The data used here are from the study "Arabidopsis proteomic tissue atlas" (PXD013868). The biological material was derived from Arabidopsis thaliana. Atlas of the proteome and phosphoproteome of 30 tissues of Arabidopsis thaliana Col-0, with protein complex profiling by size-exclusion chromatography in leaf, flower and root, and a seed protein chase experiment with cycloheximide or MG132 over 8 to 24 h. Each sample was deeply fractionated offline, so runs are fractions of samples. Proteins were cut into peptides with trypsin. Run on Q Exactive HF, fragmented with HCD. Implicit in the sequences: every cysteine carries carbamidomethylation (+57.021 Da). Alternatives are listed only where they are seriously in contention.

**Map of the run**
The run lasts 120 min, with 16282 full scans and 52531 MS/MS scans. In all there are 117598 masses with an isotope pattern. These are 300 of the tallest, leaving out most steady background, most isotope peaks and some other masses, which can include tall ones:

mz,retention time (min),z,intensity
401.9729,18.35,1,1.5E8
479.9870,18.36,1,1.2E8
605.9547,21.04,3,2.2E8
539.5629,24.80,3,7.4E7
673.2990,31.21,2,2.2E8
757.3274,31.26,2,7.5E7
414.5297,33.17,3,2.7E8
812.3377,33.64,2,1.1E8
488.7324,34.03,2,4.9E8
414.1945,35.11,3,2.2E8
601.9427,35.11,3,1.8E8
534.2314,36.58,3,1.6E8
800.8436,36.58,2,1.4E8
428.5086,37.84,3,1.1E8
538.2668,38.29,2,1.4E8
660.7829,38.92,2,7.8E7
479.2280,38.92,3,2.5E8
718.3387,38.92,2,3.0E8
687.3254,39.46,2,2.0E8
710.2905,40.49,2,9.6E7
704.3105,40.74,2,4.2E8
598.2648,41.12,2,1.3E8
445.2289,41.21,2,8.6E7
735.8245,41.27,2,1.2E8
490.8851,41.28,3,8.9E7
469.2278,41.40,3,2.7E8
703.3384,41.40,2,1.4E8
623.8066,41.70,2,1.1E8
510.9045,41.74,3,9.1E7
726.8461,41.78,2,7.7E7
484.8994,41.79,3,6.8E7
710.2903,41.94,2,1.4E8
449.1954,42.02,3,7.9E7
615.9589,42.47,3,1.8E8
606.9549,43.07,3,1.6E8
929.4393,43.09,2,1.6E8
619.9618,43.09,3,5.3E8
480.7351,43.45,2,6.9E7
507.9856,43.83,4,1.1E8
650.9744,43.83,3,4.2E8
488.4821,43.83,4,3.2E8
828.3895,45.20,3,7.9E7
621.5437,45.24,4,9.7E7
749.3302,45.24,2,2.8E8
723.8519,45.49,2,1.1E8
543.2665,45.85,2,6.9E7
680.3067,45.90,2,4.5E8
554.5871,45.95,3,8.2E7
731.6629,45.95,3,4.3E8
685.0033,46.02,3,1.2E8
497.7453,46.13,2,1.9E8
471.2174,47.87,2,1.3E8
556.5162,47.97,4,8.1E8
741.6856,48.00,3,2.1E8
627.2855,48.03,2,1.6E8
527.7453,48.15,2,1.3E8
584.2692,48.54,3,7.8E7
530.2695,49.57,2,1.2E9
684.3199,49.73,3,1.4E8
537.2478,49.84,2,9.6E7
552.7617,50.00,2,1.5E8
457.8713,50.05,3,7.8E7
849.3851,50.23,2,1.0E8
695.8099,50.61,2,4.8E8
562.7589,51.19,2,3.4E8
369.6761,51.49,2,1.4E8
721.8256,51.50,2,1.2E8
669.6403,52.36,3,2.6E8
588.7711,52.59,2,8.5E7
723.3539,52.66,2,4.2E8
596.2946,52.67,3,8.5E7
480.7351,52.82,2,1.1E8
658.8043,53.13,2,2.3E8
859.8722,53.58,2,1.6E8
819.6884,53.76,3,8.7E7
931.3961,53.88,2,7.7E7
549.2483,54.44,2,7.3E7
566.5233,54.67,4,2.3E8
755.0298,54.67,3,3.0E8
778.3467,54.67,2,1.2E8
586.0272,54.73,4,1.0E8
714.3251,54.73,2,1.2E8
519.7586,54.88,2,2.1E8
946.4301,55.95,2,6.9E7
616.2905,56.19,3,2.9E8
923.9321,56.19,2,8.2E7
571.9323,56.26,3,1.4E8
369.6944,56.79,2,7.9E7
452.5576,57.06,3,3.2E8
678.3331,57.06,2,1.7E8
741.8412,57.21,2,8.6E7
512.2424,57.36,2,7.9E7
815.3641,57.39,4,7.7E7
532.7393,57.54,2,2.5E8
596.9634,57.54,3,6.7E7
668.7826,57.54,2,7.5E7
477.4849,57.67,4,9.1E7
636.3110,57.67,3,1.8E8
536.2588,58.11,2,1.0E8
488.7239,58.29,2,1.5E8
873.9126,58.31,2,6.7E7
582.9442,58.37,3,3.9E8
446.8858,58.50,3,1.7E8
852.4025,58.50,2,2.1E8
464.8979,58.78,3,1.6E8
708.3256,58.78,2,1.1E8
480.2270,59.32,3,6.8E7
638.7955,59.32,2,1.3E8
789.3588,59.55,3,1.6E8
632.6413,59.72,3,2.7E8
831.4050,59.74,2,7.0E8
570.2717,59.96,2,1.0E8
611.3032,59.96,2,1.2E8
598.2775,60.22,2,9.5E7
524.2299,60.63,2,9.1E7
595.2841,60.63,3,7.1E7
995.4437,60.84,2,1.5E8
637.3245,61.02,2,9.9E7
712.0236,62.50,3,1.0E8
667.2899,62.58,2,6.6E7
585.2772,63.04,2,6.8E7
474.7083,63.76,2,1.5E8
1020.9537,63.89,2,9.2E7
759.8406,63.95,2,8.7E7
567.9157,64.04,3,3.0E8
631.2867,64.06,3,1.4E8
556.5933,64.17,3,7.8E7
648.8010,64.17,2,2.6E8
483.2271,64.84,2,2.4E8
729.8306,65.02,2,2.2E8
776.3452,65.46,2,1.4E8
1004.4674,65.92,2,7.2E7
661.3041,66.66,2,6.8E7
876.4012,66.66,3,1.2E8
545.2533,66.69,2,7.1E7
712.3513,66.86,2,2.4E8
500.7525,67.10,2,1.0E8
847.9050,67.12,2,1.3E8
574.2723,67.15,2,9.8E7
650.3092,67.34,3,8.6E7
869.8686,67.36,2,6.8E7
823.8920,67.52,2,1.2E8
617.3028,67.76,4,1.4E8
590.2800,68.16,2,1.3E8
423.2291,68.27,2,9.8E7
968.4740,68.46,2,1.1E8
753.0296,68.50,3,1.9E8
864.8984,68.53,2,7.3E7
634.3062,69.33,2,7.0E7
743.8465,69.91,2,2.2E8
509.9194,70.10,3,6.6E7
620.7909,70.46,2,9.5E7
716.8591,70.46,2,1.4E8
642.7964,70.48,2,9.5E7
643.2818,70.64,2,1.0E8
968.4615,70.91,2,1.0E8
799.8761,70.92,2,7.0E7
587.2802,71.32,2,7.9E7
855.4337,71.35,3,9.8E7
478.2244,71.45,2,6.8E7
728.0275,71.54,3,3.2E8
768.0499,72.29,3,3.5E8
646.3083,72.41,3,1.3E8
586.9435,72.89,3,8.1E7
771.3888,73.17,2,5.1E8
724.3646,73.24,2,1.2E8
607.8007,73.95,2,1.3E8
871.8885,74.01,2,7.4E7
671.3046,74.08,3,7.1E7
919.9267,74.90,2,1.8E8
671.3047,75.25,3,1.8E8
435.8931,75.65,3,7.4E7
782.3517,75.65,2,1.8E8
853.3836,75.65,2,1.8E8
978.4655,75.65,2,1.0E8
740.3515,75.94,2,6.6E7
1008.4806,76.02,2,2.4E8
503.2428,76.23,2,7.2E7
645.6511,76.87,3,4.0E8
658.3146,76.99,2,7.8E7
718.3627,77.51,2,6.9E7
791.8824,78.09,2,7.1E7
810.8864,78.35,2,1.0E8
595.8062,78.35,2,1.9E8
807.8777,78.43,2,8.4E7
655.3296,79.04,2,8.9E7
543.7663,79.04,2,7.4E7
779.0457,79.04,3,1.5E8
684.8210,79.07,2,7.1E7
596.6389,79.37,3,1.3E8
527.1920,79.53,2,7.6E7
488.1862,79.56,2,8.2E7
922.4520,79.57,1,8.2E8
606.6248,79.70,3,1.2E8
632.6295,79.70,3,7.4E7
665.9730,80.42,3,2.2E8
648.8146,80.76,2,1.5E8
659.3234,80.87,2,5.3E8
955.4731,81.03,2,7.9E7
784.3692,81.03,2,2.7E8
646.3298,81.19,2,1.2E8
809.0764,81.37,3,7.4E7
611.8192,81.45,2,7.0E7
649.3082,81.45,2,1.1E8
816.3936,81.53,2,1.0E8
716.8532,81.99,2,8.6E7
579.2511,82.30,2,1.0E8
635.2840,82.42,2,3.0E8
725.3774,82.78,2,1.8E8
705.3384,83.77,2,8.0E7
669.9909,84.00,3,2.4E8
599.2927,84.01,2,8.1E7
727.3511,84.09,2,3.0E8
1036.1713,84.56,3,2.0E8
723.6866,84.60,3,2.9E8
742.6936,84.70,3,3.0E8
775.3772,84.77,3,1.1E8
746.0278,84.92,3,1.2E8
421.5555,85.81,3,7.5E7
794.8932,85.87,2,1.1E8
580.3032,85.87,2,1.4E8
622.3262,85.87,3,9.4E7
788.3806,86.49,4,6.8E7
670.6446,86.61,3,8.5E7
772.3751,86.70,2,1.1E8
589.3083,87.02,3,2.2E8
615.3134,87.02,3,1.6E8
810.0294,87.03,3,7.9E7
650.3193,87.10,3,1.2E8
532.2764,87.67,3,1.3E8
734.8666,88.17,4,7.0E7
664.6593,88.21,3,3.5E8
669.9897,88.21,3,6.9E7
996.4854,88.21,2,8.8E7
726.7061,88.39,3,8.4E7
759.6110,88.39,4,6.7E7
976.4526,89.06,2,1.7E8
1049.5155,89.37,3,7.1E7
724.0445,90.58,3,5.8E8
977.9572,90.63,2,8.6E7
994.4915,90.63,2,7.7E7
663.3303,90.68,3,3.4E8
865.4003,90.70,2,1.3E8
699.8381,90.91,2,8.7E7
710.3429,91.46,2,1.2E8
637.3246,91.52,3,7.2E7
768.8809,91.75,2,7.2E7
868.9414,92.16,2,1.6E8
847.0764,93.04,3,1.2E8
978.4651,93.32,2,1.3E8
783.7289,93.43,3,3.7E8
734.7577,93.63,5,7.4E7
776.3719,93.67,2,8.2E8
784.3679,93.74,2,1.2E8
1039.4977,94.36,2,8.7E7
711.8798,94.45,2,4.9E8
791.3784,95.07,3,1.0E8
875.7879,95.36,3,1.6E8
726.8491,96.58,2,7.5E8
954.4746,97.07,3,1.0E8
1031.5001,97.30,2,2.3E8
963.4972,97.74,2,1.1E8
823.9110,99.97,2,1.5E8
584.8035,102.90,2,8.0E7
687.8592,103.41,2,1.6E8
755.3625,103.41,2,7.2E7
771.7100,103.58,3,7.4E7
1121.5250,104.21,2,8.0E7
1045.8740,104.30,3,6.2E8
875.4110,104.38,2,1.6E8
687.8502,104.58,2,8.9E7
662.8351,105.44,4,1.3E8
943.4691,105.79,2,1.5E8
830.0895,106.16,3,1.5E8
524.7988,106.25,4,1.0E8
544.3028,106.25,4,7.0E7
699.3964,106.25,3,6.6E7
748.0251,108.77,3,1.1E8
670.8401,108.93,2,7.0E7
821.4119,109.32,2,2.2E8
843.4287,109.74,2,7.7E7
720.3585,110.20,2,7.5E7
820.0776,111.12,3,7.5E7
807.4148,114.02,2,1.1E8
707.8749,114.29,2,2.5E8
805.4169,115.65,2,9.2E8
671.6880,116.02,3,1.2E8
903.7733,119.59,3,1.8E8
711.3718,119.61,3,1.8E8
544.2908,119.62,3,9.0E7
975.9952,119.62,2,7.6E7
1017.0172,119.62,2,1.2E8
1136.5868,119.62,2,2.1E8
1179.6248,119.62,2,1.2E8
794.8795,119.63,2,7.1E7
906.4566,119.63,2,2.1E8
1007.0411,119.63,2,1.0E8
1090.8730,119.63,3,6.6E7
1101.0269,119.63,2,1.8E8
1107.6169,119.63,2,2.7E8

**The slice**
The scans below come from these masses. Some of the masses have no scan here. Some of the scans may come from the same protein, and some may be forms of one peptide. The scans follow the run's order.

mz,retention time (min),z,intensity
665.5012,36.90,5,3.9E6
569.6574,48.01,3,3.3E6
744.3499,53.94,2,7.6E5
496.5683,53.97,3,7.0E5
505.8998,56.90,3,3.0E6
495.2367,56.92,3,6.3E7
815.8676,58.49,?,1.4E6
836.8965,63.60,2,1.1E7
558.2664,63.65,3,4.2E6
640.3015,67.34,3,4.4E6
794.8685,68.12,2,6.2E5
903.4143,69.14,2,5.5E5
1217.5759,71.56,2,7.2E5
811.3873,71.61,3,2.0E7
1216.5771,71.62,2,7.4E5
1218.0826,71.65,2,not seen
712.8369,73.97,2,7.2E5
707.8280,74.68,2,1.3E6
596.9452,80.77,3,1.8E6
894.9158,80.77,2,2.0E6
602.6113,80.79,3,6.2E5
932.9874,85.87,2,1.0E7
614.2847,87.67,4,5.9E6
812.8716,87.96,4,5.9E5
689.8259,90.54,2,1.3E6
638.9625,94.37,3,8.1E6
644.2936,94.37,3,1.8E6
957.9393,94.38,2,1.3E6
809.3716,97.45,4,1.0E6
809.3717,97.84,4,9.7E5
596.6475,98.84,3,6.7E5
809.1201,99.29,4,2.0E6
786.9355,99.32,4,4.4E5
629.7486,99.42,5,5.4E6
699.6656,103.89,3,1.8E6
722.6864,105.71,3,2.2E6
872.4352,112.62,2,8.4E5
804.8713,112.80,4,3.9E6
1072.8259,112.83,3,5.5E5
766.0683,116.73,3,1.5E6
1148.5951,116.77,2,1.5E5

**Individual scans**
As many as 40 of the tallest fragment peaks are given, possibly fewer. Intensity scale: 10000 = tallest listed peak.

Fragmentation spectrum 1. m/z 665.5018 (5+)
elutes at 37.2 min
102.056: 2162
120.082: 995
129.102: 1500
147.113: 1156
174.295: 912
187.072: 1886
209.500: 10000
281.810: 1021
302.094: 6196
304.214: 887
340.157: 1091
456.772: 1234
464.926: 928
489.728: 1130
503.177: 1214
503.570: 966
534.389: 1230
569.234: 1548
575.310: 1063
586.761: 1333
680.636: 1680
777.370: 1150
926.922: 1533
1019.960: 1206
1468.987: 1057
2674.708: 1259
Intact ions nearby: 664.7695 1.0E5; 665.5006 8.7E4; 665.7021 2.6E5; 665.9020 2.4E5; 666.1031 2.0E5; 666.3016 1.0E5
Marked peaks:
mz,ion
102.06,imm E
926.92,y16^2
129.10,y1-18
586.76,b10^2
1019.96,y18^2
147.11,y1
777.37,y7
575.31,y5
120.08,imm F
Call: QTKPETEDNELGEDGENQKQFESDNGEKK
Est. probability: 60%

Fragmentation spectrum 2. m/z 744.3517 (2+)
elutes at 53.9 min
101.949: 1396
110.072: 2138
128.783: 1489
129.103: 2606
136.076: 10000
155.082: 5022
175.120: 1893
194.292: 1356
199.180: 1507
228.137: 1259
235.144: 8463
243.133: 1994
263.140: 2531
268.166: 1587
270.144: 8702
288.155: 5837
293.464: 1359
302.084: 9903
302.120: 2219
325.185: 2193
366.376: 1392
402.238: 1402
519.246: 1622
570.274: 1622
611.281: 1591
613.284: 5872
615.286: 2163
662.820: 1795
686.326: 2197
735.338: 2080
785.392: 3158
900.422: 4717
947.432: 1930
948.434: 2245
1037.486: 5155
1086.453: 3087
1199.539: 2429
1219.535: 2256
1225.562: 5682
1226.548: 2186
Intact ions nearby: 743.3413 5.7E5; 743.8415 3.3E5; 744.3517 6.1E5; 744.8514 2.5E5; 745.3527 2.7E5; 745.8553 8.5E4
Marked peaks:
mz,ion
136.08,imm Y
270.14,int(VST-18)
235.14,a2
613.28,y10^2
288.16,int(VST)
1225.56,y10
1037.49,y8
900.42,y7
785.39,y6
263.14,b2
686.33,y5
1226.55,b10
615.29,y4
110.07,imm H
735.34,parent-18^2
175.12,y1
662.82,y11^2
519.25,y8^2
570.27,b5-18
Call: YVSTHDVAYW[Trp->Kynurenin]SR
Est. probability: 85%

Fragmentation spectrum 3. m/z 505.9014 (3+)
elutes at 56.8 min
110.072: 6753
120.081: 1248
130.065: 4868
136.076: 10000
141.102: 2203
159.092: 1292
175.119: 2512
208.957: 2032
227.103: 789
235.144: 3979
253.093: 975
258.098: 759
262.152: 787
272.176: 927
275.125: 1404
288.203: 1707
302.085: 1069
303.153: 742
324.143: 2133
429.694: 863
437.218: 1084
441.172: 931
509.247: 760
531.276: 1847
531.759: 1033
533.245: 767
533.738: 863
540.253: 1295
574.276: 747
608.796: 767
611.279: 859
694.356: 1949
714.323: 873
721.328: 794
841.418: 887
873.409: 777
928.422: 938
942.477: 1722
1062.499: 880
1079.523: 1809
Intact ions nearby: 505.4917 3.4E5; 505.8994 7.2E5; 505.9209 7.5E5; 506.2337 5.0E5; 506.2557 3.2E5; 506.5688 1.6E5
Against scan 2, this peptide measures about 27.99 Da heavier. Recurring here: scan 2's y1. Moved by the same mass, divided by the ion's charge: scan 2's y5 to 714.32, y7 to 928.42, y8^2 to 533.25.
Marked peaks:
mz,ion
136.08,imm Y
110.07,imm H
235.14,a2
175.12,y1
159.09,imm W
253.09,int(HD)
928.42,y7
441.17,int(STHD)
714.32,y5
262.15,y2
873.41,b8
533.25,y8^2
Call: YVSTHDVAYW[Dioxidation]SR
Est. probability: 70%

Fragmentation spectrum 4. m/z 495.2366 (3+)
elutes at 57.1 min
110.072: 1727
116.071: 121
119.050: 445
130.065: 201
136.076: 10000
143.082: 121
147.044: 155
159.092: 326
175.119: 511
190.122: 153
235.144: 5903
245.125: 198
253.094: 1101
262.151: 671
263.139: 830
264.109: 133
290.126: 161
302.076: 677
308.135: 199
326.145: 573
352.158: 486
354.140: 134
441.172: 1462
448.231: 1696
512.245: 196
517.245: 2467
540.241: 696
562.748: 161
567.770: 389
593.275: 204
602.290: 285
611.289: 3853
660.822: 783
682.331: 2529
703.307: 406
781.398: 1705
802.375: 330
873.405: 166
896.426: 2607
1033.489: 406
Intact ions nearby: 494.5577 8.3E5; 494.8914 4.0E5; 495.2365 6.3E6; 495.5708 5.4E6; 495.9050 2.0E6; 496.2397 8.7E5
Against scan 2, the neutral mass is about 4.00 Da lighter. Shared peaks include that scan's b2 and y1. Moved by the same mass: scan 2's y4 to 611.29, y5 to 682.33, y6 to 781.40, y7 to 896.43, y8 to 1033.49.
Marked peaks:
mz,ion
136.08,imm Y
235.14,a2
611.29,y4
896.43,y7
682.33,y5
517.25,y8^2
110.07,imm H
781.40,y6
448.23,y3
441.17,int(STHD)
253.09,int(HD)
263.14,b2
660.82,y11^2
262.15,y2
326.15,int(STH)
175.12,y1
352.16,b6^2
1033.49,y8
703.31,b6
567.77,y9^2
802.38,b7
159.09,imm W
593.28,y4-18
308.14,int(STH-18)
245.13,b2-18
873.41,b8
354.14,int(THD)
Call: YVSTHDVAYWSR
Est. probability: 99%

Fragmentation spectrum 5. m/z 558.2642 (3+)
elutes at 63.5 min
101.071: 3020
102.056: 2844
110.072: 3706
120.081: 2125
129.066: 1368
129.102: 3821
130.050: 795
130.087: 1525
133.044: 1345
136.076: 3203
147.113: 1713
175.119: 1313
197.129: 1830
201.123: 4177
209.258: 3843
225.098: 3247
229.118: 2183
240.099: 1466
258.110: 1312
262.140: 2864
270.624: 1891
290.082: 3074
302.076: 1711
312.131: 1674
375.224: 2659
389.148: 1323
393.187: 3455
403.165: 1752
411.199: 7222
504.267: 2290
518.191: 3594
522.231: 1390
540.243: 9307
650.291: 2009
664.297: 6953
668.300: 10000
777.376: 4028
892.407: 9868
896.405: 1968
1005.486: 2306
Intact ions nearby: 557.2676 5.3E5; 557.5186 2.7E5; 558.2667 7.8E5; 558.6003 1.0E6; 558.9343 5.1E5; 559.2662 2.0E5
Marked peaks:
mz,ion
668.30,b6
892.41,y7
540.24,b5
411.20,b4
664.30,y5
201.12,int(VE-28)
777.38,y6
129.10,y1-18
110.07,imm H
518.19,int(DICE)
393.19,b4-18
225.10,b2
290.08,int(CE)
101.07,imm Q
262.14,y2
102.06,imm E
375.22,y3
1005.49,y8
504.27,y4
229.12,int(VE)
650.29,b6-18
896.41,b8
270.62,b5^2
403.17,int(ICE)
147.11,y1
312.13,b3
130.09,y1-17
240.10,int(EQ-18)
522.23,b5-18
133.04,imm C(cam)
389.15,int(DIC)
258.11,int(EQ)
Call: HSSVEQIDICEIDK
Est. probability: 99%

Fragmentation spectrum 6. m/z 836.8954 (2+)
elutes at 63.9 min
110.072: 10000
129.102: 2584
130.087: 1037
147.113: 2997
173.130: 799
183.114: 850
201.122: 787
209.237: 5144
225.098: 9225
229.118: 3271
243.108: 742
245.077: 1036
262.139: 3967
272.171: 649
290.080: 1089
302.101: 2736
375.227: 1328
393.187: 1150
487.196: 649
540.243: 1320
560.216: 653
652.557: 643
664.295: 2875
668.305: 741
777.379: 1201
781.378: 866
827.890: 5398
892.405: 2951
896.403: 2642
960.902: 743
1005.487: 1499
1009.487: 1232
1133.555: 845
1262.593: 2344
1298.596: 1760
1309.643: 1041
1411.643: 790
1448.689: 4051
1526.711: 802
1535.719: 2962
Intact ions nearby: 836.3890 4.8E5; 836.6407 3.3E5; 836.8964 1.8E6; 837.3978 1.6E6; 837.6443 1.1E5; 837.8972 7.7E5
The same neutral mass as scan 5, at another charge and at about the same time. The peaks in common include that scan's b8, y1, y2, y3, y5, y6, y7 and y8.
Marked peaks:
mz,ion
110.07,imm H
225.10,b2
827.89,parent-18^2
1448.69,y12
262.14,y2
229.12,int(VE)
147.11,y1
1535.72,y13
892.41,y7
664.30,y5
896.40,b8
129.10,y1-18
1262.59,y10
1005.49,y8
375.23,y3
540.24,b5
1009.49,b9
777.38,y6
393.19,b4-18
290.08,int(CE)
130.09,y1-17
781.38,b7
1133.56,y9
1411.64,b12
201.12,int(VE-28)
668.31,b6
Call: HSSVEQIDICEIDK
Est. probability: 99%

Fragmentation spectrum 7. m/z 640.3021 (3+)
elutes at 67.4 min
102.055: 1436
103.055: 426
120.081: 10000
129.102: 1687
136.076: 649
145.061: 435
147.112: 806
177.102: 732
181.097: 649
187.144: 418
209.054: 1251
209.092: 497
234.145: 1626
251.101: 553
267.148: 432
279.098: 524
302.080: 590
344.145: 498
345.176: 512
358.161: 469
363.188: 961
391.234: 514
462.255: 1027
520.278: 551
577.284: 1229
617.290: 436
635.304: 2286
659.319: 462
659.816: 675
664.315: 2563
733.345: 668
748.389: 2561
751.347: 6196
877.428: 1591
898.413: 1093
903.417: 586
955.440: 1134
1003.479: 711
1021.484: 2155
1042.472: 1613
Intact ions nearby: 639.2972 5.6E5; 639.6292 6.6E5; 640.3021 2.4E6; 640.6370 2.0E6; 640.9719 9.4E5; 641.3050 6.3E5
Marked peaks:
mz,ion
120.08,imm F
751.35,y7
664.32,y6
748.39,b6
635.30,b5
1021.48,b9
129.10,y1-18
234.15,y2
1042.47,y10
877.43,b7
102.06,imm E
577.28,y5
955.44,y9
898.41,y8
462.26,y4
363.19,y3
147.11,y1
1003.48,b9-18
733.35,y7-18
136.08,imm Y
520.28,b4
391.23,b3
345.18,y3-18
344.15,int(VED)
358.16,int(EDL)
617.29,b5-18
145.06,int(SG)
Call: KYVEDLESGFSSDVESK
Est. probability: 99%

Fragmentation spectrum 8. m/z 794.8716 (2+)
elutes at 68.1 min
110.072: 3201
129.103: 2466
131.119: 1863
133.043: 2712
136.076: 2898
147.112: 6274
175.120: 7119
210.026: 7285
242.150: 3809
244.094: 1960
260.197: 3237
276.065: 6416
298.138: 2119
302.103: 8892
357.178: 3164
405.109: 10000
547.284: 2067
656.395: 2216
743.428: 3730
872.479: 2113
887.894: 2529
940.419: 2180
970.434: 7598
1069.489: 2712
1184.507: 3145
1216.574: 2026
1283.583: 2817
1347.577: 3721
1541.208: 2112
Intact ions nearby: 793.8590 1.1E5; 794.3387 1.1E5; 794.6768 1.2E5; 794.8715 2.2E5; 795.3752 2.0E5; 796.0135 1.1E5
Marked peaks:
mz,ion
970.43,y8
175.12,y1
242.15,b2
1347.58,y11
357.18,b3
136.08,imm Y
1069.49,y9
547.28,y5
Call: LQDYVEFM[Oxidation]GSEVR
Est. probability: 99%

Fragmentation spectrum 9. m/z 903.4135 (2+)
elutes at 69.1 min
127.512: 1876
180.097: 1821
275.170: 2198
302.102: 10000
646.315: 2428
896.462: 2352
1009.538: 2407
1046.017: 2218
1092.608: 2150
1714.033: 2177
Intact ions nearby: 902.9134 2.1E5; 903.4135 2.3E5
Marked peaks:
mz,ion
646.32,y5
1009.54,y8
896.46,y7
275.17,y2
Call: DDM[Oxidation]DGFVLHLQNEQK via the M+1 peak
Est. probability: 90%

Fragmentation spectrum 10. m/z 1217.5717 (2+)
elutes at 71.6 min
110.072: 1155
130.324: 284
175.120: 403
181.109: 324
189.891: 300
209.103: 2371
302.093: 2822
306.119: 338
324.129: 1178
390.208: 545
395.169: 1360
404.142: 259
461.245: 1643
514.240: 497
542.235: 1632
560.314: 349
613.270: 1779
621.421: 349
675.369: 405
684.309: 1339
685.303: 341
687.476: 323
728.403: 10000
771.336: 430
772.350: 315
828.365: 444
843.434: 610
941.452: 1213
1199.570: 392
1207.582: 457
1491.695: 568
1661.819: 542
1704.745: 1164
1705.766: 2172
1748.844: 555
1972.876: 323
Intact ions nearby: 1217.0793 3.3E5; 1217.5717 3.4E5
Marked peaks:
mz,ion
728.40,y7
209.10,b2
613.27,b6
461.25,y4
542.24,b5
395.17,b4
684.31,b7
941.45,b10
324.13,b3
1704.75,b16
110.07,imm H
843.43,y8
1491.70,y13
1748.84,y16
390.21,y3
1661.82,y15
514.24,a5
1207.58,parent-18^2
828.37,b9
771.34,b8
175.12,y1
560.31,y5
306.12,b3-18
181.11,a2
Call: HADAFAASGLYEEQVDPAVASQR via the M+2 peak
Est. probability: 90%

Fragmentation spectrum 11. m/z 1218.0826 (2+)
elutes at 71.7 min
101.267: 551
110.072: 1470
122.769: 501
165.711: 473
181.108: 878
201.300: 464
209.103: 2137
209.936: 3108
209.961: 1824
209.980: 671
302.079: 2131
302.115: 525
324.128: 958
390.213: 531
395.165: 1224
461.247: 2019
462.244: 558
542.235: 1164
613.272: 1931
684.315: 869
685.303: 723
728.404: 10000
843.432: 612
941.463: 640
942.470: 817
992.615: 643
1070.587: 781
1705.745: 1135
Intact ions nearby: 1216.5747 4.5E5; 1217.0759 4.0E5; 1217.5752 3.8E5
Marked peaks:
mz,ion
728.40,y7
209.10,b2
461.25,y4
613.27,b6
110.07,imm H
395.17,b4
542.24,b5
324.13,b3
181.11,a2
684.32,b7
843.43,y8
390.21,y3
Call: HADAFAASGLYEEQVDPAVASQR via the M+3 peak
Est. probability: 98%

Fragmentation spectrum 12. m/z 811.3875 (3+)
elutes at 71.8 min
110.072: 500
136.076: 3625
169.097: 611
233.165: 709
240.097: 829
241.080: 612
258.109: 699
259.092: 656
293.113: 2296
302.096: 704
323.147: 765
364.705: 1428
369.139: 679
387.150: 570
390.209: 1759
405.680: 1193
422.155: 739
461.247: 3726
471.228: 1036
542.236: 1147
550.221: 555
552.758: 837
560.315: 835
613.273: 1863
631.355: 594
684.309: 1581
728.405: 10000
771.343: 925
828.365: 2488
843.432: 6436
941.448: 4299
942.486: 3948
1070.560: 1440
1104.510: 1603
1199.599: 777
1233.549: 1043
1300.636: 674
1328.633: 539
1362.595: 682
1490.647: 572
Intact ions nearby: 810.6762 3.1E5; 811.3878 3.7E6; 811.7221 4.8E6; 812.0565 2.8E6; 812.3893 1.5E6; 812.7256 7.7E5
Marked peaks:
mz,ion
728.41,y7
843.43,y8
941.45,b10
461.25,y4
136.08,imm Y
828.37,b9
293.11,int(YE)
613.27,b6
390.21,y3
1104.51,b11
684.31,b7
1070.56,y10
364.71,y7^2
405.68,b9-18^2
542.24,b5
1233.55,b12
471.23,b10^2
771.34,b8
552.76,b11^2
560.32,y5
240.10,int(EQ-18)
1199.60,y11
422.16,int(YEE)
258.11,int(EQ)
1362.60,b13
369.14,int(EEQ-18)
259.09,int(EE)
241.08,int(EE-18)
169.10,int(PA)
631.36,y6
1490.65,b14
387.15,int(EEQ)
1328.63,y12
110.07,imm H
Call: HADAFAASGLYEEQVDPAVASQR
Est. probability: 99%

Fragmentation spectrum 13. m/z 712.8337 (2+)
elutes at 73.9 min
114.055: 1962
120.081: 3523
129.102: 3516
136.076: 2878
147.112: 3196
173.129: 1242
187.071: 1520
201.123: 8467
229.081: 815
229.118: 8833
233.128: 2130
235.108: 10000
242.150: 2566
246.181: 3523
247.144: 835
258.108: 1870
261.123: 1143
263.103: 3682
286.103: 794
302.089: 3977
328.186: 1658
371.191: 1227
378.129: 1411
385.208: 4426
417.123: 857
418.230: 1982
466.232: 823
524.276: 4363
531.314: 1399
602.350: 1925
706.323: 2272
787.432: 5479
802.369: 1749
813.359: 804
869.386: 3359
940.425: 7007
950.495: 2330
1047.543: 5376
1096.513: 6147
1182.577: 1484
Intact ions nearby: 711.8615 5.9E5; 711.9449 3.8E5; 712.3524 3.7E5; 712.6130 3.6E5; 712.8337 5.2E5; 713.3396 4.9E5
Marked peaks:
mz,ion
235.11,a2
787.43,y8
1047.54,y10
524.28,y10^2
263.10,b2
120.08,imm F
246.18,y2
129.10,y1-18
147.11,y1
136.08,imm Y
242.15,int(AIG)
950.50,y9
233.13,int(PY-28)
418.23,y4
602.35,y6
378.13,b3
531.31,y5
261.12,int(PY)
Call: DFDPYGQAIGDVK
Est. probability: 90%
Apparently also in the isolation window: DLVGVAYTEEEAK, 2+, precursor 712.35. Ions: b2 229.12, b3 328.19, b4 385.21, y6 706.32, y7 869.39, y8 940.43, y10 1096.51

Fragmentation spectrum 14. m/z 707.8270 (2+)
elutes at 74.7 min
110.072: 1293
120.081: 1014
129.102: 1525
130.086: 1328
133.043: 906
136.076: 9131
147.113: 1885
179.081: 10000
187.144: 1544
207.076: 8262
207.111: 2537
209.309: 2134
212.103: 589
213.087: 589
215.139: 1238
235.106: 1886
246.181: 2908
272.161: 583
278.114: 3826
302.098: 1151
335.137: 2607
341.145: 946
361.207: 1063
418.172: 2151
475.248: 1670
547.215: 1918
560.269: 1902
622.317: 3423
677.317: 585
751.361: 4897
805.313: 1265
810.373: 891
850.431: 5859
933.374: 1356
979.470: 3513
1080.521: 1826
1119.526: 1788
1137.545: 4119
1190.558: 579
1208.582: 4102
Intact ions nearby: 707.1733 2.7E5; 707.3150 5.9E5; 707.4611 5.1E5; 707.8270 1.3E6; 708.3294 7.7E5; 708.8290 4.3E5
Marked peaks:
mz,ion
179.08,a1
136.08,imm Y
207.08,b1
850.43,y7
751.36,y6
1137.55,y10
1208.58,y11
278.11,b2
979.47,y8
622.32,y5
246.18,y2
335.14,b3
418.17,b4-18
547.22,b5-18
560.27,y10-18^2
147.11,y1
1080.52,y9
1119.53,y10-18
475.25,y4
129.10,y1-18
130.09,y1-17
361.21,y3
120.08,imm F
1190.56,y11-18
Call: [Carbamyl]-YAGTEVEFNDVK
Est. probability: 85%

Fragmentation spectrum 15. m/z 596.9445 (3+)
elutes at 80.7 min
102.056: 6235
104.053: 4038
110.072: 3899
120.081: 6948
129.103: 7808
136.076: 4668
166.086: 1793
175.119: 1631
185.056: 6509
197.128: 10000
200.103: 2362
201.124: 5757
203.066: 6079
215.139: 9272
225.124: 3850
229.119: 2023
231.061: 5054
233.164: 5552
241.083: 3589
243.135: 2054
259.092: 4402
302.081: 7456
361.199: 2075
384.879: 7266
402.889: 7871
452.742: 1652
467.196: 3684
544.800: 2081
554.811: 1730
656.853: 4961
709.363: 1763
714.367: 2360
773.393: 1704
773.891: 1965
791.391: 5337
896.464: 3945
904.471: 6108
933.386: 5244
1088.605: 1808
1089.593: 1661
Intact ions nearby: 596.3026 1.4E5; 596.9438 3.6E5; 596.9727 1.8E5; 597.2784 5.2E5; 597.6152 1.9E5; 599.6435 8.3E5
Marked peaks:
mz,ion
129.10,y1-18
120.08,imm F
102.06,imm E
203.07,a2
231.06,b2
656.85,y11^2
104.05,imm M
896.46,y7
110.07,imm H
714.37,y12^2
554.81,y9^2
Call: DDMDGFVLHLQNEQK
Est. probability: 90%

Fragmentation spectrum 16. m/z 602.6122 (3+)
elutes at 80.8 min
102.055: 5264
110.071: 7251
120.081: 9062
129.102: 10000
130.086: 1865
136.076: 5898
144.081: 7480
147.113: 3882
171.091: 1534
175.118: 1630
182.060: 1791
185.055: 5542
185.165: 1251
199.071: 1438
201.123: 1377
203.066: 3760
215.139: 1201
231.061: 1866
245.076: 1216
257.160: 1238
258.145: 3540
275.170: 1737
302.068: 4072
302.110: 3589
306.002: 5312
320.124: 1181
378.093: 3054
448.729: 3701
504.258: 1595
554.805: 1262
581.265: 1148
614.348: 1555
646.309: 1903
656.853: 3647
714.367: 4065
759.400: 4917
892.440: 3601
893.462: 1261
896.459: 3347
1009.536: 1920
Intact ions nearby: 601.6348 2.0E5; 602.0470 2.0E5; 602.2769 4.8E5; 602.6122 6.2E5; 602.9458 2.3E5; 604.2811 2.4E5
Marked peaks:
mz,ion
129.10,y1-18
120.08,imm F
110.07,imm H
102.06,imm E
759.40,y6
714.37,y12^2
147.11,y1
203.07,a2
448.73,y7^2
656.85,y11^2
258.15,y2-17
896.46,y7
378.09,b3
1009.54,y8
646.31,y5
231.06,b2
130.09,y1-17
275.17,y2
554.81,y9^2
257.16,y2-18
320.12,int(DGF)
Call: DDM[Oxidation]DGFVLHLQNEQK via the M+1 peak
Est. probability: 99%

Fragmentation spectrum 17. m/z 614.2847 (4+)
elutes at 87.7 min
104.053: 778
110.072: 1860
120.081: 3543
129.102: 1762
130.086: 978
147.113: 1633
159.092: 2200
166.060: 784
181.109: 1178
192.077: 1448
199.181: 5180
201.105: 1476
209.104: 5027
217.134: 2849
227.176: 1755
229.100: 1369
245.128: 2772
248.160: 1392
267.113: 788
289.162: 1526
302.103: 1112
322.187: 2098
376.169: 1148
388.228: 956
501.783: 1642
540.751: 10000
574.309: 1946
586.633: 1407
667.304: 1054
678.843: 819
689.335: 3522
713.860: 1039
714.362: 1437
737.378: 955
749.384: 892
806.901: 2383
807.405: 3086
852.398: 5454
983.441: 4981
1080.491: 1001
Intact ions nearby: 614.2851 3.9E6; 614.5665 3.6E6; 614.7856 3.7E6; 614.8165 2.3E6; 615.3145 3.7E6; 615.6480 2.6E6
Marked peaks: -
Call: unknown

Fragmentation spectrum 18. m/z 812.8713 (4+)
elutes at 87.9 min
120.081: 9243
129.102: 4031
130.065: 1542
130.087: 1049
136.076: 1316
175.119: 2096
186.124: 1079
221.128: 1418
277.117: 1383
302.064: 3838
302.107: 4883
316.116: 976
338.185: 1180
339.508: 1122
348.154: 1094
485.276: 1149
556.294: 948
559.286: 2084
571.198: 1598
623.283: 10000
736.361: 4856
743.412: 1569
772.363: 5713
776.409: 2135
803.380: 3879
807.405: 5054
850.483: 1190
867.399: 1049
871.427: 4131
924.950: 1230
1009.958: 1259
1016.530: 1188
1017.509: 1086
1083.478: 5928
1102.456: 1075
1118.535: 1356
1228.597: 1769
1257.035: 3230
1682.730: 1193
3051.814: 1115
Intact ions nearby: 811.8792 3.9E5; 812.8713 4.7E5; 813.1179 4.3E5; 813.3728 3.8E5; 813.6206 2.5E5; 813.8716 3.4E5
Marked peaks:
mz,ion
623.28,y6
120.08,imm F
1083.48,b19^2
807.41,y8
736.36,y7
129.10,y1-18
1257.04,b22^2
559.29,y6-64
743.41,b7
277.12,int(FE)
1009.96,b18^2
1016.53,b9
348.15,int(FEA)
186.12,b2
130.09,y1-17
556.29,b10-18^2
Call: GKPVDFVLCIGDDRSDEDM[Oxidation]FEAIGNAM[Oxidation]SK
Est. probability: 90%

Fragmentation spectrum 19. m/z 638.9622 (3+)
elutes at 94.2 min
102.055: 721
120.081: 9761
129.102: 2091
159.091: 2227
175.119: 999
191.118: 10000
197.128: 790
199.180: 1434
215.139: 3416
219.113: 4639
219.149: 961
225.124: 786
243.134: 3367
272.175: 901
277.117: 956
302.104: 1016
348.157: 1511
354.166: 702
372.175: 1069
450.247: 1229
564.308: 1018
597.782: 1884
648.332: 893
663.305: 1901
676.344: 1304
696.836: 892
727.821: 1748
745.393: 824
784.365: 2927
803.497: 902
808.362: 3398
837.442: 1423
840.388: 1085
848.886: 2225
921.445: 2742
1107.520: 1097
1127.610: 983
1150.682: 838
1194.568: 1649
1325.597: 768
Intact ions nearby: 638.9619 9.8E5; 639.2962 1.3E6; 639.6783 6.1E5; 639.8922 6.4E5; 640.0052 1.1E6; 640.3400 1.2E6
Marked peaks:
mz,ion
191.12,a2
120.08,imm F
219.11,b2
215.14,int(EL-28)
808.36,b7
243.13,int(EL)
784.37,y12^2
921.45,y7
159.09,imm W
848.89,y13^2
663.31,y10^2
597.78,y9^2
727.82,y11^2
1194.57,y9
348.16,b3
1107.52,b9
372.18,int(ELE)
175.12,y1
277.12,int(FE)
648.33,y5
225.12,int(EL-18)
1325.60,y10
102.06,imm E
354.17,int(ELE-18)
Call: AFELEMSWICEESKR
Est. probability: 99%

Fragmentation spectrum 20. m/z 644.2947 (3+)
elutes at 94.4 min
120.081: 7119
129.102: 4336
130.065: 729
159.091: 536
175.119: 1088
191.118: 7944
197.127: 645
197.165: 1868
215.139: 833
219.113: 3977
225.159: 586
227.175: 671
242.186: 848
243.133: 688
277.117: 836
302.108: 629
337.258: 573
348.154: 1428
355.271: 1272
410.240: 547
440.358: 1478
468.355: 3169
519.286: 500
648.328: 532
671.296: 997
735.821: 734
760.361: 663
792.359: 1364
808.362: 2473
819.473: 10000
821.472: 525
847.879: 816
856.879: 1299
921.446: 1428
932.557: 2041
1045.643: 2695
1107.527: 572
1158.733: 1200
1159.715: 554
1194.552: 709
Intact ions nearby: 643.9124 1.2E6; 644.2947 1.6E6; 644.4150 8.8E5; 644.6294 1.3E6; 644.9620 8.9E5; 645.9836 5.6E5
Against scan 19, the neutral mass is about 16.00 Da heavier. Shared peaks include scan 19's b2, b3, y1, y5, y7 and y9. Shifted by that mass, divided by the ion's charge: that scan's y10^2 to 671.30, y11^2 to 735.82, y12^2 to 792.36, y13^2 to 856.88.
Marked peaks:
mz,ion
191.12,a2
120.08,imm F
219.11,b2
808.36,y6
348.15,b3
921.45,y7
792.36,y12^2
856.88,y13^2
175.12,y1
671.30,y10^2
277.12,int(FE)
215.14,int(EL-28)
847.88,y13-18^2
735.82,y11^2
1194.55,y9
243.13,int(EL)
760.36,y12-64^2
1107.53,y8
159.09,imm W
648.33,y5
519.29,y4
Call: AFELEM[Oxidation]SWICEESKR
Est. probability: 99%
Apparently also in the isolation window: KLLLPLVSTFR, 2+, precursor 643.91. Ions: b2 242.19, b3 355.27, b4 468.36, y7 819.47, y8 932.56, y9 1045.64

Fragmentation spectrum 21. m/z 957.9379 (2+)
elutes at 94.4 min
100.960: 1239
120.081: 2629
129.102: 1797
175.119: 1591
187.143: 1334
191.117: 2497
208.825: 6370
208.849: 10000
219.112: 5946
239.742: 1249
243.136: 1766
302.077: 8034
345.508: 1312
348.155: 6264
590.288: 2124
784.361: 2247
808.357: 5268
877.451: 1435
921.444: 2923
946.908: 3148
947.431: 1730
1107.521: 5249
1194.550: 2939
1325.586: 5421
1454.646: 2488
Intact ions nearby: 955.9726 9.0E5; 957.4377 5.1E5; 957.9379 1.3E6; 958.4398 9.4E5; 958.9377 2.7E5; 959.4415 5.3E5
Same neutral mass as scan 19, at another charge and at about the same time. Shared peaks include scan 19's b3, b7, b9, y1, y7, y9, y10 and y12^2.
Marked peaks:
mz,ion
348.16,b3
219.11,b2
1325.59,y10
808.36,b7
1107.52,b9
1194.55,y9
921.44,y7
120.08,imm F
191.12,a2
1454.65,y11
784.36,y12^2
590.29,b5
243.14,int(EL)
175.12,y1
Call: AFELEMSWICEESKR
Est. probability: 99%

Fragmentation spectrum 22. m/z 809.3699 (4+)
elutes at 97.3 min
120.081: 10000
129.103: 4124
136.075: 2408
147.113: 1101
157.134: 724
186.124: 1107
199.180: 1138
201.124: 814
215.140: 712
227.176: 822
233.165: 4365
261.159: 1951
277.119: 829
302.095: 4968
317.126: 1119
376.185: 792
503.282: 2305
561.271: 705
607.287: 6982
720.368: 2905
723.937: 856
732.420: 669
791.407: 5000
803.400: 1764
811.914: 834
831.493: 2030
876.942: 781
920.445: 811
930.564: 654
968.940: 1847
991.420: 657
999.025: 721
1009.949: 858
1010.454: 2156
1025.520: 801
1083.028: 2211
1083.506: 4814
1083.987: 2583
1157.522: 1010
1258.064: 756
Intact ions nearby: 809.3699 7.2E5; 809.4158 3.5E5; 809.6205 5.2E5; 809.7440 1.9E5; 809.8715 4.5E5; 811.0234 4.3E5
Marked peaks:
mz,ion
120.08,imm F
607.29,y6
791.41,y8
129.10,y1-18
720.37,y7
1010.45,b18^2 iso1
317.13,int(NAM)
186.12,b2
147.11,y1
1009.95,b18^2
920.45,y9
Call: GKPVDFVLCIGDDRSDEDM[Oxidation]FEAIGNAMSK via the M+2 peak
Est. probability: 90%

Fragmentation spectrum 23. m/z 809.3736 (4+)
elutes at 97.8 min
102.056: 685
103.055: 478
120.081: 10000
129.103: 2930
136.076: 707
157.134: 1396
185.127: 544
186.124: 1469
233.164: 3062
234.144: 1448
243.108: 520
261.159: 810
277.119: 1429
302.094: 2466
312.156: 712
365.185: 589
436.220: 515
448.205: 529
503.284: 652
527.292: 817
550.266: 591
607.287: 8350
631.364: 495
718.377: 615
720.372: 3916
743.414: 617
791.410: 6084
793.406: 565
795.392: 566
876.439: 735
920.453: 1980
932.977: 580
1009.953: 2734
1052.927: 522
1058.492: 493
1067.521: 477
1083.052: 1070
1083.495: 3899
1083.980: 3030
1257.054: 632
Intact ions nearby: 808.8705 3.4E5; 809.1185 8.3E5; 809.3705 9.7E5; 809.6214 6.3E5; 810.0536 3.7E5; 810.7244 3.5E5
Marked peaks:
mz,ion
120.08,imm F
607.29,y6
791.41,y8
720.37,y7
129.10,y1-18
1009.95,b18^2
920.45,y9
186.12,b2
234.14,y2
277.12,int(FE)
157.13,int(AI-28)
312.16,int(PVD)
102.06,imm E
1257.05,b22^2
743.41,b7
550.27,y5
365.19,y3
185.13,int(AI)
243.11,int(GNA)
436.22,y4
1067.52,y10
Call: GKPVDFVLCIGDDRSDEDM[Oxidation]FEAIGNAMSK via the M+2 peak
Est. probability: 90%

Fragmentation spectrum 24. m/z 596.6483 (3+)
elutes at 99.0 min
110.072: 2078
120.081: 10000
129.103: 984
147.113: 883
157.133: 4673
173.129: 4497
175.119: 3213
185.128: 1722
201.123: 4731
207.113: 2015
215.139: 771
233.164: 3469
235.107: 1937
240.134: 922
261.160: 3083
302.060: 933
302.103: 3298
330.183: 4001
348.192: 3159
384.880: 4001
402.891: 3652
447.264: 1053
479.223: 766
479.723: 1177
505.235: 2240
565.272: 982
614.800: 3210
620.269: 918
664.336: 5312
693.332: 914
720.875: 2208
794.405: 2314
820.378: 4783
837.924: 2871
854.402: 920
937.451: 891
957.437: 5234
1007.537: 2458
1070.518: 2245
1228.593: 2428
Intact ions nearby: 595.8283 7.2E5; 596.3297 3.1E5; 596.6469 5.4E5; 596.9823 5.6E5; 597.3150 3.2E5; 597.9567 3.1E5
Marked peaks:
mz,ion
120.08,imm F
664.34,y12^2
957.44,y8
820.38,y7
201.12,b2
157.13,int(AI-28)
173.13,a2
330.18,b3-18
233.16,int(FI-28)
175.12,y1
614.80,y11^2
348.19,b3
261.16,int(FI)
837.92,y15^2
1228.59,y11
794.41,y14^2
1070.52,y9
505.24,y4
720.88,y13^2
110.07,imm H
207.11,int(SF-28)
235.11,int(SF)
185.13,int(AI)
620.27,y5
479.22,y8^2
Call: ISFIVSAIHSLDQSDR
Est. probability: 99%

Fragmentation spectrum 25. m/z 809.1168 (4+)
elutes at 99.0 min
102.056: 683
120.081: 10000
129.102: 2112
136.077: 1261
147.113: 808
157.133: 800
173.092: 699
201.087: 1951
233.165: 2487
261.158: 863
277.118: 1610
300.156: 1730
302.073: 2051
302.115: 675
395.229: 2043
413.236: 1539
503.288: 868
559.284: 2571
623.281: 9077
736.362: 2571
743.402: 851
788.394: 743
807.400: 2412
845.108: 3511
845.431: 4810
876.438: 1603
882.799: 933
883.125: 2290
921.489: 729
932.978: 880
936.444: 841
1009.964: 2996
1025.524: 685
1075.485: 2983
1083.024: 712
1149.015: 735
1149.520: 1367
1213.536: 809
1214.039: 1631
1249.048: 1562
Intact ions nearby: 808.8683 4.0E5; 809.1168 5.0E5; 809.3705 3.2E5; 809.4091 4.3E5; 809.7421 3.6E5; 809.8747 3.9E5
Marked peaks:
mz,ion
120.08,imm F
623.28,y6
1009.96,b18^2
1075.49,b19^2
559.28,y6-64
736.36,y7
807.40,y8
129.10,y1-18
201.09,int(EA)
1214.04,b21^2 iso1
277.12,int(FE)
1249.05,b22^2
1149.52,b20^2 iso1
743.40,b7
936.44,y9
1213.54,b21^2
147.11,y1
1149.02,b20^2
173.09,int(EA-28)
102.06,imm E
Call: GKPVDFVLCIGDDRSDEDMFEAIGNAM[Oxidation]SK via the M+1 peak
Est. probability: 90%

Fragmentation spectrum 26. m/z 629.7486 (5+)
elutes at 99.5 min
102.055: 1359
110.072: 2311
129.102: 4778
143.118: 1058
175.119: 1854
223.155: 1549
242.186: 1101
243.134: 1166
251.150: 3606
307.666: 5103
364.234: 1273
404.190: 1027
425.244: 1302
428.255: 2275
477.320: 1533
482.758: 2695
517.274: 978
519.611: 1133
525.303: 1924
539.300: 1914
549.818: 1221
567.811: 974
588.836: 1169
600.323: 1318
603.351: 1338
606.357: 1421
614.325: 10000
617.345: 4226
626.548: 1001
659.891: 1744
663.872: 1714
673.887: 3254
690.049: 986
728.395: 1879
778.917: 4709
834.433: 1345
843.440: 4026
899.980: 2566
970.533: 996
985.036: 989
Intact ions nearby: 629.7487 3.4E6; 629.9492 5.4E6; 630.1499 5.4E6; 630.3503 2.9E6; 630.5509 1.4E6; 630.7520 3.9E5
Marked peaks:
mz,ion
614.33,y5
307.67,y5^2
778.92,y13^2
617.35,b11^2
843.44,y14^2
251.15,b2
673.89,b12^2
482.76,b8^2
899.98,y15^2
110.07,imm H
428.26,y7^2
539.30,b9^2
728.40,y12^2
175.12,y1
663.87,y11^2
223.16,a2
477.32,b4
606.36,y10^2
102.06,imm E
834.43,y14-18^2
600.32,y15^3
425.24,b7^2
364.23,b3
549.82,y9^2
588.84,b10^2
243.13,int(LE)
519.61,y13^3
242.19,int(LK)
404.19,y3
970.53,y8
985.04,y17^2
690.05,y18^3
517.27,y4
Call: HLILKEDDIVGILETEDIKDLKPLNDR
Est. probability: 99%

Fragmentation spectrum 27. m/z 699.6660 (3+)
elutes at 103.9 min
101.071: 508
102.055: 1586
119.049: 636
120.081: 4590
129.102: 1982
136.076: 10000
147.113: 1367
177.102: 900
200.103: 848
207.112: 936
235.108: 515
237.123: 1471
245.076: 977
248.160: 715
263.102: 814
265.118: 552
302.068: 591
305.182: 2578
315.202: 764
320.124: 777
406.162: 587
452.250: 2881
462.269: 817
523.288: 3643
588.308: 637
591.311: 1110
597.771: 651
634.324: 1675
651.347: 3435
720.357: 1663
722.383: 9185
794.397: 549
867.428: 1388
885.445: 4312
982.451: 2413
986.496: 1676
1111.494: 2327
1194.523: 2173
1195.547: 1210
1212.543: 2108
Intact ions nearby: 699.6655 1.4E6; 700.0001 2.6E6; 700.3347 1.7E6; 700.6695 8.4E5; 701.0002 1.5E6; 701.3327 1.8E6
Marked peaks:
mz,ion
136.08,imm Y
722.38,y7
120.08,imm F
885.45,y8
523.29,y5
651.35,y6
452.25,y4
305.18,y3
982.45,b8
1111.49,b9
1194.52,b10-18
1212.54,b10
129.10,y1-18
986.50,y9
634.32,y6-17
720.36,b6
102.06,imm E
237.12,int(TY-28)
867.43,b7
147.11,y1
591.31,b5
245.08,int(DE)
207.11,int(YA-28)
200.10,int(AQ)
462.27,b4
263.10,int(FD)
315.20,b3
248.16,y2
597.77,b10-18^2
406.16,int(FEE)
265.12,int(TY)
235.11,int(YA)
101.07,imm Q
Call: KSVFEEFDETYAQAFGTK
Est. probability: 99%

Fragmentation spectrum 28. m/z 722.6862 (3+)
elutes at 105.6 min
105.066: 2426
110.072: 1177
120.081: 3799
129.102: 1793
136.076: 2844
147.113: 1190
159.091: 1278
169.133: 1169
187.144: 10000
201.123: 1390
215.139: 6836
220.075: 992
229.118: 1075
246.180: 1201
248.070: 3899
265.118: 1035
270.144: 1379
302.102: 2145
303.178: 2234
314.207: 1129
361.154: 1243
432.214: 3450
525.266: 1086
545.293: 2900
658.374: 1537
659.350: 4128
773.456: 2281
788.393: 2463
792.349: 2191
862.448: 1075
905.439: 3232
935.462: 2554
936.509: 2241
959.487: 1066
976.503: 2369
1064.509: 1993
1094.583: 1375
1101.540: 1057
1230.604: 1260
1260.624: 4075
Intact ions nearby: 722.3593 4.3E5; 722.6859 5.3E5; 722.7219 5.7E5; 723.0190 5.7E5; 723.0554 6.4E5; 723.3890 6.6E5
Marked peaks:
mz,ion
659.35,y5
1260.62,y10
248.07,b2
120.08,imm F
432.21,y3
905.44,b7
935.46,y7
788.39,y6
303.18,y2
792.35,b6
1064.51,y8
201.12,int(VE-28)
1230.60,b10
361.15,b3
110.07,imm H
229.12,int(VE)
959.49,y15^2
1101.54,b9
220.08,a2
Call: SCLFFHIPVEFENIEQR via the M+1 peak
Est. probability: 99%

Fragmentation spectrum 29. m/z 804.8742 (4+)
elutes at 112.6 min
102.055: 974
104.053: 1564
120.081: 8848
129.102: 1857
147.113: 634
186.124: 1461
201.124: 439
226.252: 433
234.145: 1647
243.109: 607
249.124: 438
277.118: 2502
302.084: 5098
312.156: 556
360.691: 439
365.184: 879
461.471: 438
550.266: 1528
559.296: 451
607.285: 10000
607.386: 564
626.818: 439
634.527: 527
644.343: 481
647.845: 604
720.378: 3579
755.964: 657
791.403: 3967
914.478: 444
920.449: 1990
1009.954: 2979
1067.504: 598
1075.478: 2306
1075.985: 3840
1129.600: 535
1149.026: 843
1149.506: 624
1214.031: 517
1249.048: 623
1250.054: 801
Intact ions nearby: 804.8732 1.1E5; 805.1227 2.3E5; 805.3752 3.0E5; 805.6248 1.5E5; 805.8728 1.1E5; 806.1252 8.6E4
Marked peaks:
mz,ion
607.29,y6
120.08,imm F
791.40,y8
1075.99,b19^2 iso1
720.38,y7
1009.95,b18^2
277.12,int(FE)
1075.48,b19^2
920.45,y9
129.10,y1-18
234.15,y2
104.05,imm M
550.27,y5
186.12,b2
102.06,imm E
365.18,y3
1149.03,b20^2
147.11,y1
1249.05,b22^2
243.11,int(GNA)
1067.50,y10
312.16,int(PVD)
1129.60,b10
644.34,b6
360.69,y7^2
249.12,int(FE-28)
Call: GKPVDFVLCIGDDRSDEDMFEAIGNAMSK
Est. probability: 90%

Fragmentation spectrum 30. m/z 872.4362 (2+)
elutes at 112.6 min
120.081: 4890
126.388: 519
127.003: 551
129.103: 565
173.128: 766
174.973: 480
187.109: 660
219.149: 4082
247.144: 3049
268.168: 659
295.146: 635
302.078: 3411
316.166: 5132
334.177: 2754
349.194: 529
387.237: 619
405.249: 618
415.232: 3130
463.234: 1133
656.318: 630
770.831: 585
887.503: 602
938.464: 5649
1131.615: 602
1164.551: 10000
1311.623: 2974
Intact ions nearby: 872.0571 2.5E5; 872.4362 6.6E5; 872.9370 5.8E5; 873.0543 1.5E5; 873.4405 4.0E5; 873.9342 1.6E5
Marked peaks:
mz,ion
1164.55,y10
938.46,y8
316.17,b3-18
120.08,imm F
219.15,a2
415.23,b4-18
247.14,b2
1311.62,y11
334.18,b3
187.11,int(VS)
656.32,y11^2
129.10,y1-18
Call: FVSVFPEPGFEDVFK
Est. probability: 90%

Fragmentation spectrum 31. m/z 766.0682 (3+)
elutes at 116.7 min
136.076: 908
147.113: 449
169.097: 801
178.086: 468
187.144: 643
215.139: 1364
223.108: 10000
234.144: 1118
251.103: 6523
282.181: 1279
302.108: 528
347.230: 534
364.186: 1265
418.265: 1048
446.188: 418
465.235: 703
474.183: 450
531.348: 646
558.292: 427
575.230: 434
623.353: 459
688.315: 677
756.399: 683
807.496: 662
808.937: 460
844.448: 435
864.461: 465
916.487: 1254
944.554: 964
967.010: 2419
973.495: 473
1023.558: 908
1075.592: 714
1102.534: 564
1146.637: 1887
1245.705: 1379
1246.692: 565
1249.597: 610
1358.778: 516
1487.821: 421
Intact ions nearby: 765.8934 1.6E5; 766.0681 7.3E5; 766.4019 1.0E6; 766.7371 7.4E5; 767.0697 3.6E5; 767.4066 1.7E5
Marked peaks:
mz,ion
223.11,a2
251.10,b2
967.01,y17^2
1146.64,y10
1245.71,y11
215.14,int(IT)
364.19,b3
916.49,y16^2
234.14,y2
418.27,y4
944.55,y8
1023.56,y18^2
136.08,imm Y
1075.59,y9
465.24,b4
807.50,y7
531.35,y5
187.14,int(IT-28)
347.23,y3
1358.78,y12
864.46,y15-17^2
808.94,y14^2
623.35,y11^2
474.18,int(SQEE)
147.11,y1
1487.82,y13
446.19,int(TSQE)
Call: SYITSQEEIVAMHYLIALSK
Est. probability: 99%

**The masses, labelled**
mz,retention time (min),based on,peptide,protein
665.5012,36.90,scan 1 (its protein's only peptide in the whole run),QTKPETEDNELGEDGENQKQFESDNGEKK (uncertain),"At5g64030, if the peptide is right (rests on one peptide)"
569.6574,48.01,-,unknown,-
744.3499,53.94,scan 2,YVSTHDVAYW[Trp->Kynurenin]SR,TPS7
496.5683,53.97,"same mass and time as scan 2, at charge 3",YVSTHDVAYW[Trp->Kynurenin]SR,TPS7
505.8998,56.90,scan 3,YVSTHDVAYW[Dioxidation]SR (uncertain),"TPS7, if the peptide is right"
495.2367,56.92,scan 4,YVSTHDVAYWSR,TPS7
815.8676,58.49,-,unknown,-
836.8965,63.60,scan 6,HSSVEQIDICEIDK,SPDSYN2
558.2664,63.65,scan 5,HSSVEQIDICEIDK,SPDSYN2
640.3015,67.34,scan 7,KYVEDLESGFSSDVESK,CASP
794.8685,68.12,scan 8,LQDYVEFM[Oxidation]GSEVR,DNA polymerase alpha subunit B (Q9FXC8)
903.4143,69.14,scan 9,DDM[Oxidation]DGFVLHLQNEQK via the M+1 peak,DNA polymerase alpha subunit B (Q9FXC8)
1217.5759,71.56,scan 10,HADAFAASGLYEEQVDPAVASQR via the M+2 peak,DNA polymerase alpha subunit B (Q9FXC8)
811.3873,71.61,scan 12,HADAFAASGLYEEQVDPAVASQR,DNA polymerase alpha subunit B (Q9FXC8)
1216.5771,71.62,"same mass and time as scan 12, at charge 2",HADAFAASGLYEEQVDPAVASQR,DNA polymerase alpha subunit B (Q9FXC8)
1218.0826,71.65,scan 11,HADAFAASGLYEEQVDPAVASQR via the M+3 peak,DNA polymerase alpha subunit B (Q9FXC8)
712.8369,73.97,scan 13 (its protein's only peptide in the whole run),DFDPYGQAIGDVK,F1K23.12 (Q9SHQ0) (rests on one peptide)
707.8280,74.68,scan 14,[Carbamyl]-YAGTEVEFNDVK,CPN20
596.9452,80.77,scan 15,DDMDGFVLHLQNEQK,DNA polymerase alpha subunit B (Q9FXC8)
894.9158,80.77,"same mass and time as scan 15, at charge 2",DDMDGFVLHLQNEQK,DNA polymerase alpha subunit B (Q9FXC8)
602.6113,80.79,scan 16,DDM[Oxidation]DGFVLHLQNEQK via the M+1 peak,DNA polymerase alpha subunit B (Q9FXC8)
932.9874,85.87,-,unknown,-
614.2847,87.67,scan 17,unknown,-
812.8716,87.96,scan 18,GKPVDFVLCIGDDRSDEDM[Oxidation]FEAIGNAM[Oxidation]SK,TPS7
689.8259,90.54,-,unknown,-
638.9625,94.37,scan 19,AFELEMSWICEESKR,PAG1
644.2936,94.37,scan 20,AFELEM[Oxidation]SWICEESKR,PAG1
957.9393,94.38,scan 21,AFELEMSWICEESKR,PAG1
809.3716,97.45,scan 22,GKPVDFVLCIGDDRSDEDM[Oxidation]FEAIGNAMSK via the M+2 peak,TPS7
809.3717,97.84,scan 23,GKPVDFVLCIGDDRSDEDM[Oxidation]FEAIGNAMSK via the M+2 peak,TPS7
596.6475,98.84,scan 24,ISFIVSAIHSLDQSDR,SKI3
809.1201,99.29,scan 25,GKPVDFVLCIGDDRSDEDMFEAIGNAM[Oxidation]SK via the M+1 peak,TPS7
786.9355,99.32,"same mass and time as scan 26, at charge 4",HLILKEDDIVGILETEDIKDLKPLNDR,CPN20
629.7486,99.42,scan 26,HLILKEDDIVGILETEDIKDLKPLNDR,CPN20
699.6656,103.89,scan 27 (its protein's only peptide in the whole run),KSVFEEFDETYAQAFGTK,PDP1 (rests on one peptide)
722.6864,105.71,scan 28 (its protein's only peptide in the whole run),SCLFFHIPVEFENIEQR via the M+1 peak,non-specific serine/threonine protein kinase (A0A7G2EVH9) (rests on one peptide)
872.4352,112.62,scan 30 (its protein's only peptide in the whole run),FVSVFPEPGFEDVFK,"Transcription factor IIIC, subunit 5 (F4KH50) (rests on one peptide)"
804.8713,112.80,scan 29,GKPVDFVLCIGDDRSDEDMFEAIGNAMSK,TPS7
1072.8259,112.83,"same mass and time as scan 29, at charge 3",GKPVDFVLCIGDDRSDEDMFEAIGNAMSK,TPS7
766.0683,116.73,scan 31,SYITSQEEIVAMHYLIALSK,SKI3
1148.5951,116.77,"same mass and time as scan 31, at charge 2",SYITSQEEIVAMHYLIALSK,SKI3

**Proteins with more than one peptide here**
- Scans 2, 4, 18, 22, 23, 25 and 29: 2 peptides of Probable alpha,alpha-trehalose-phosphate synthase [UDP-forming] 7 (TPS7, Q9LMI0). These scans cover residues 521-532 and 767-795 of its 851 residues. Scan 3 may belong here too.
- Scans 8, 9, 10, 11, 12, 15 and 16: 3 peptides of DNA polymerase alpha subunit B (Q9FXC8). These scans cover residues 63-77, 228-250 and 447-459 of its 803 residues.
- Scans 14 and 26: 2 peptides of 20 kDa chaperonin, chloroplastic (CPN20, O65282). These scans cover residues 128-166 of its 253 residues.
- Scans 24 and 31: 2 peptides of Tetratricopeptide repeat protein SKI3 (SKI3, F4I3Z5). These scans cover residues 667-682 and 692-711 of its 1168 residues.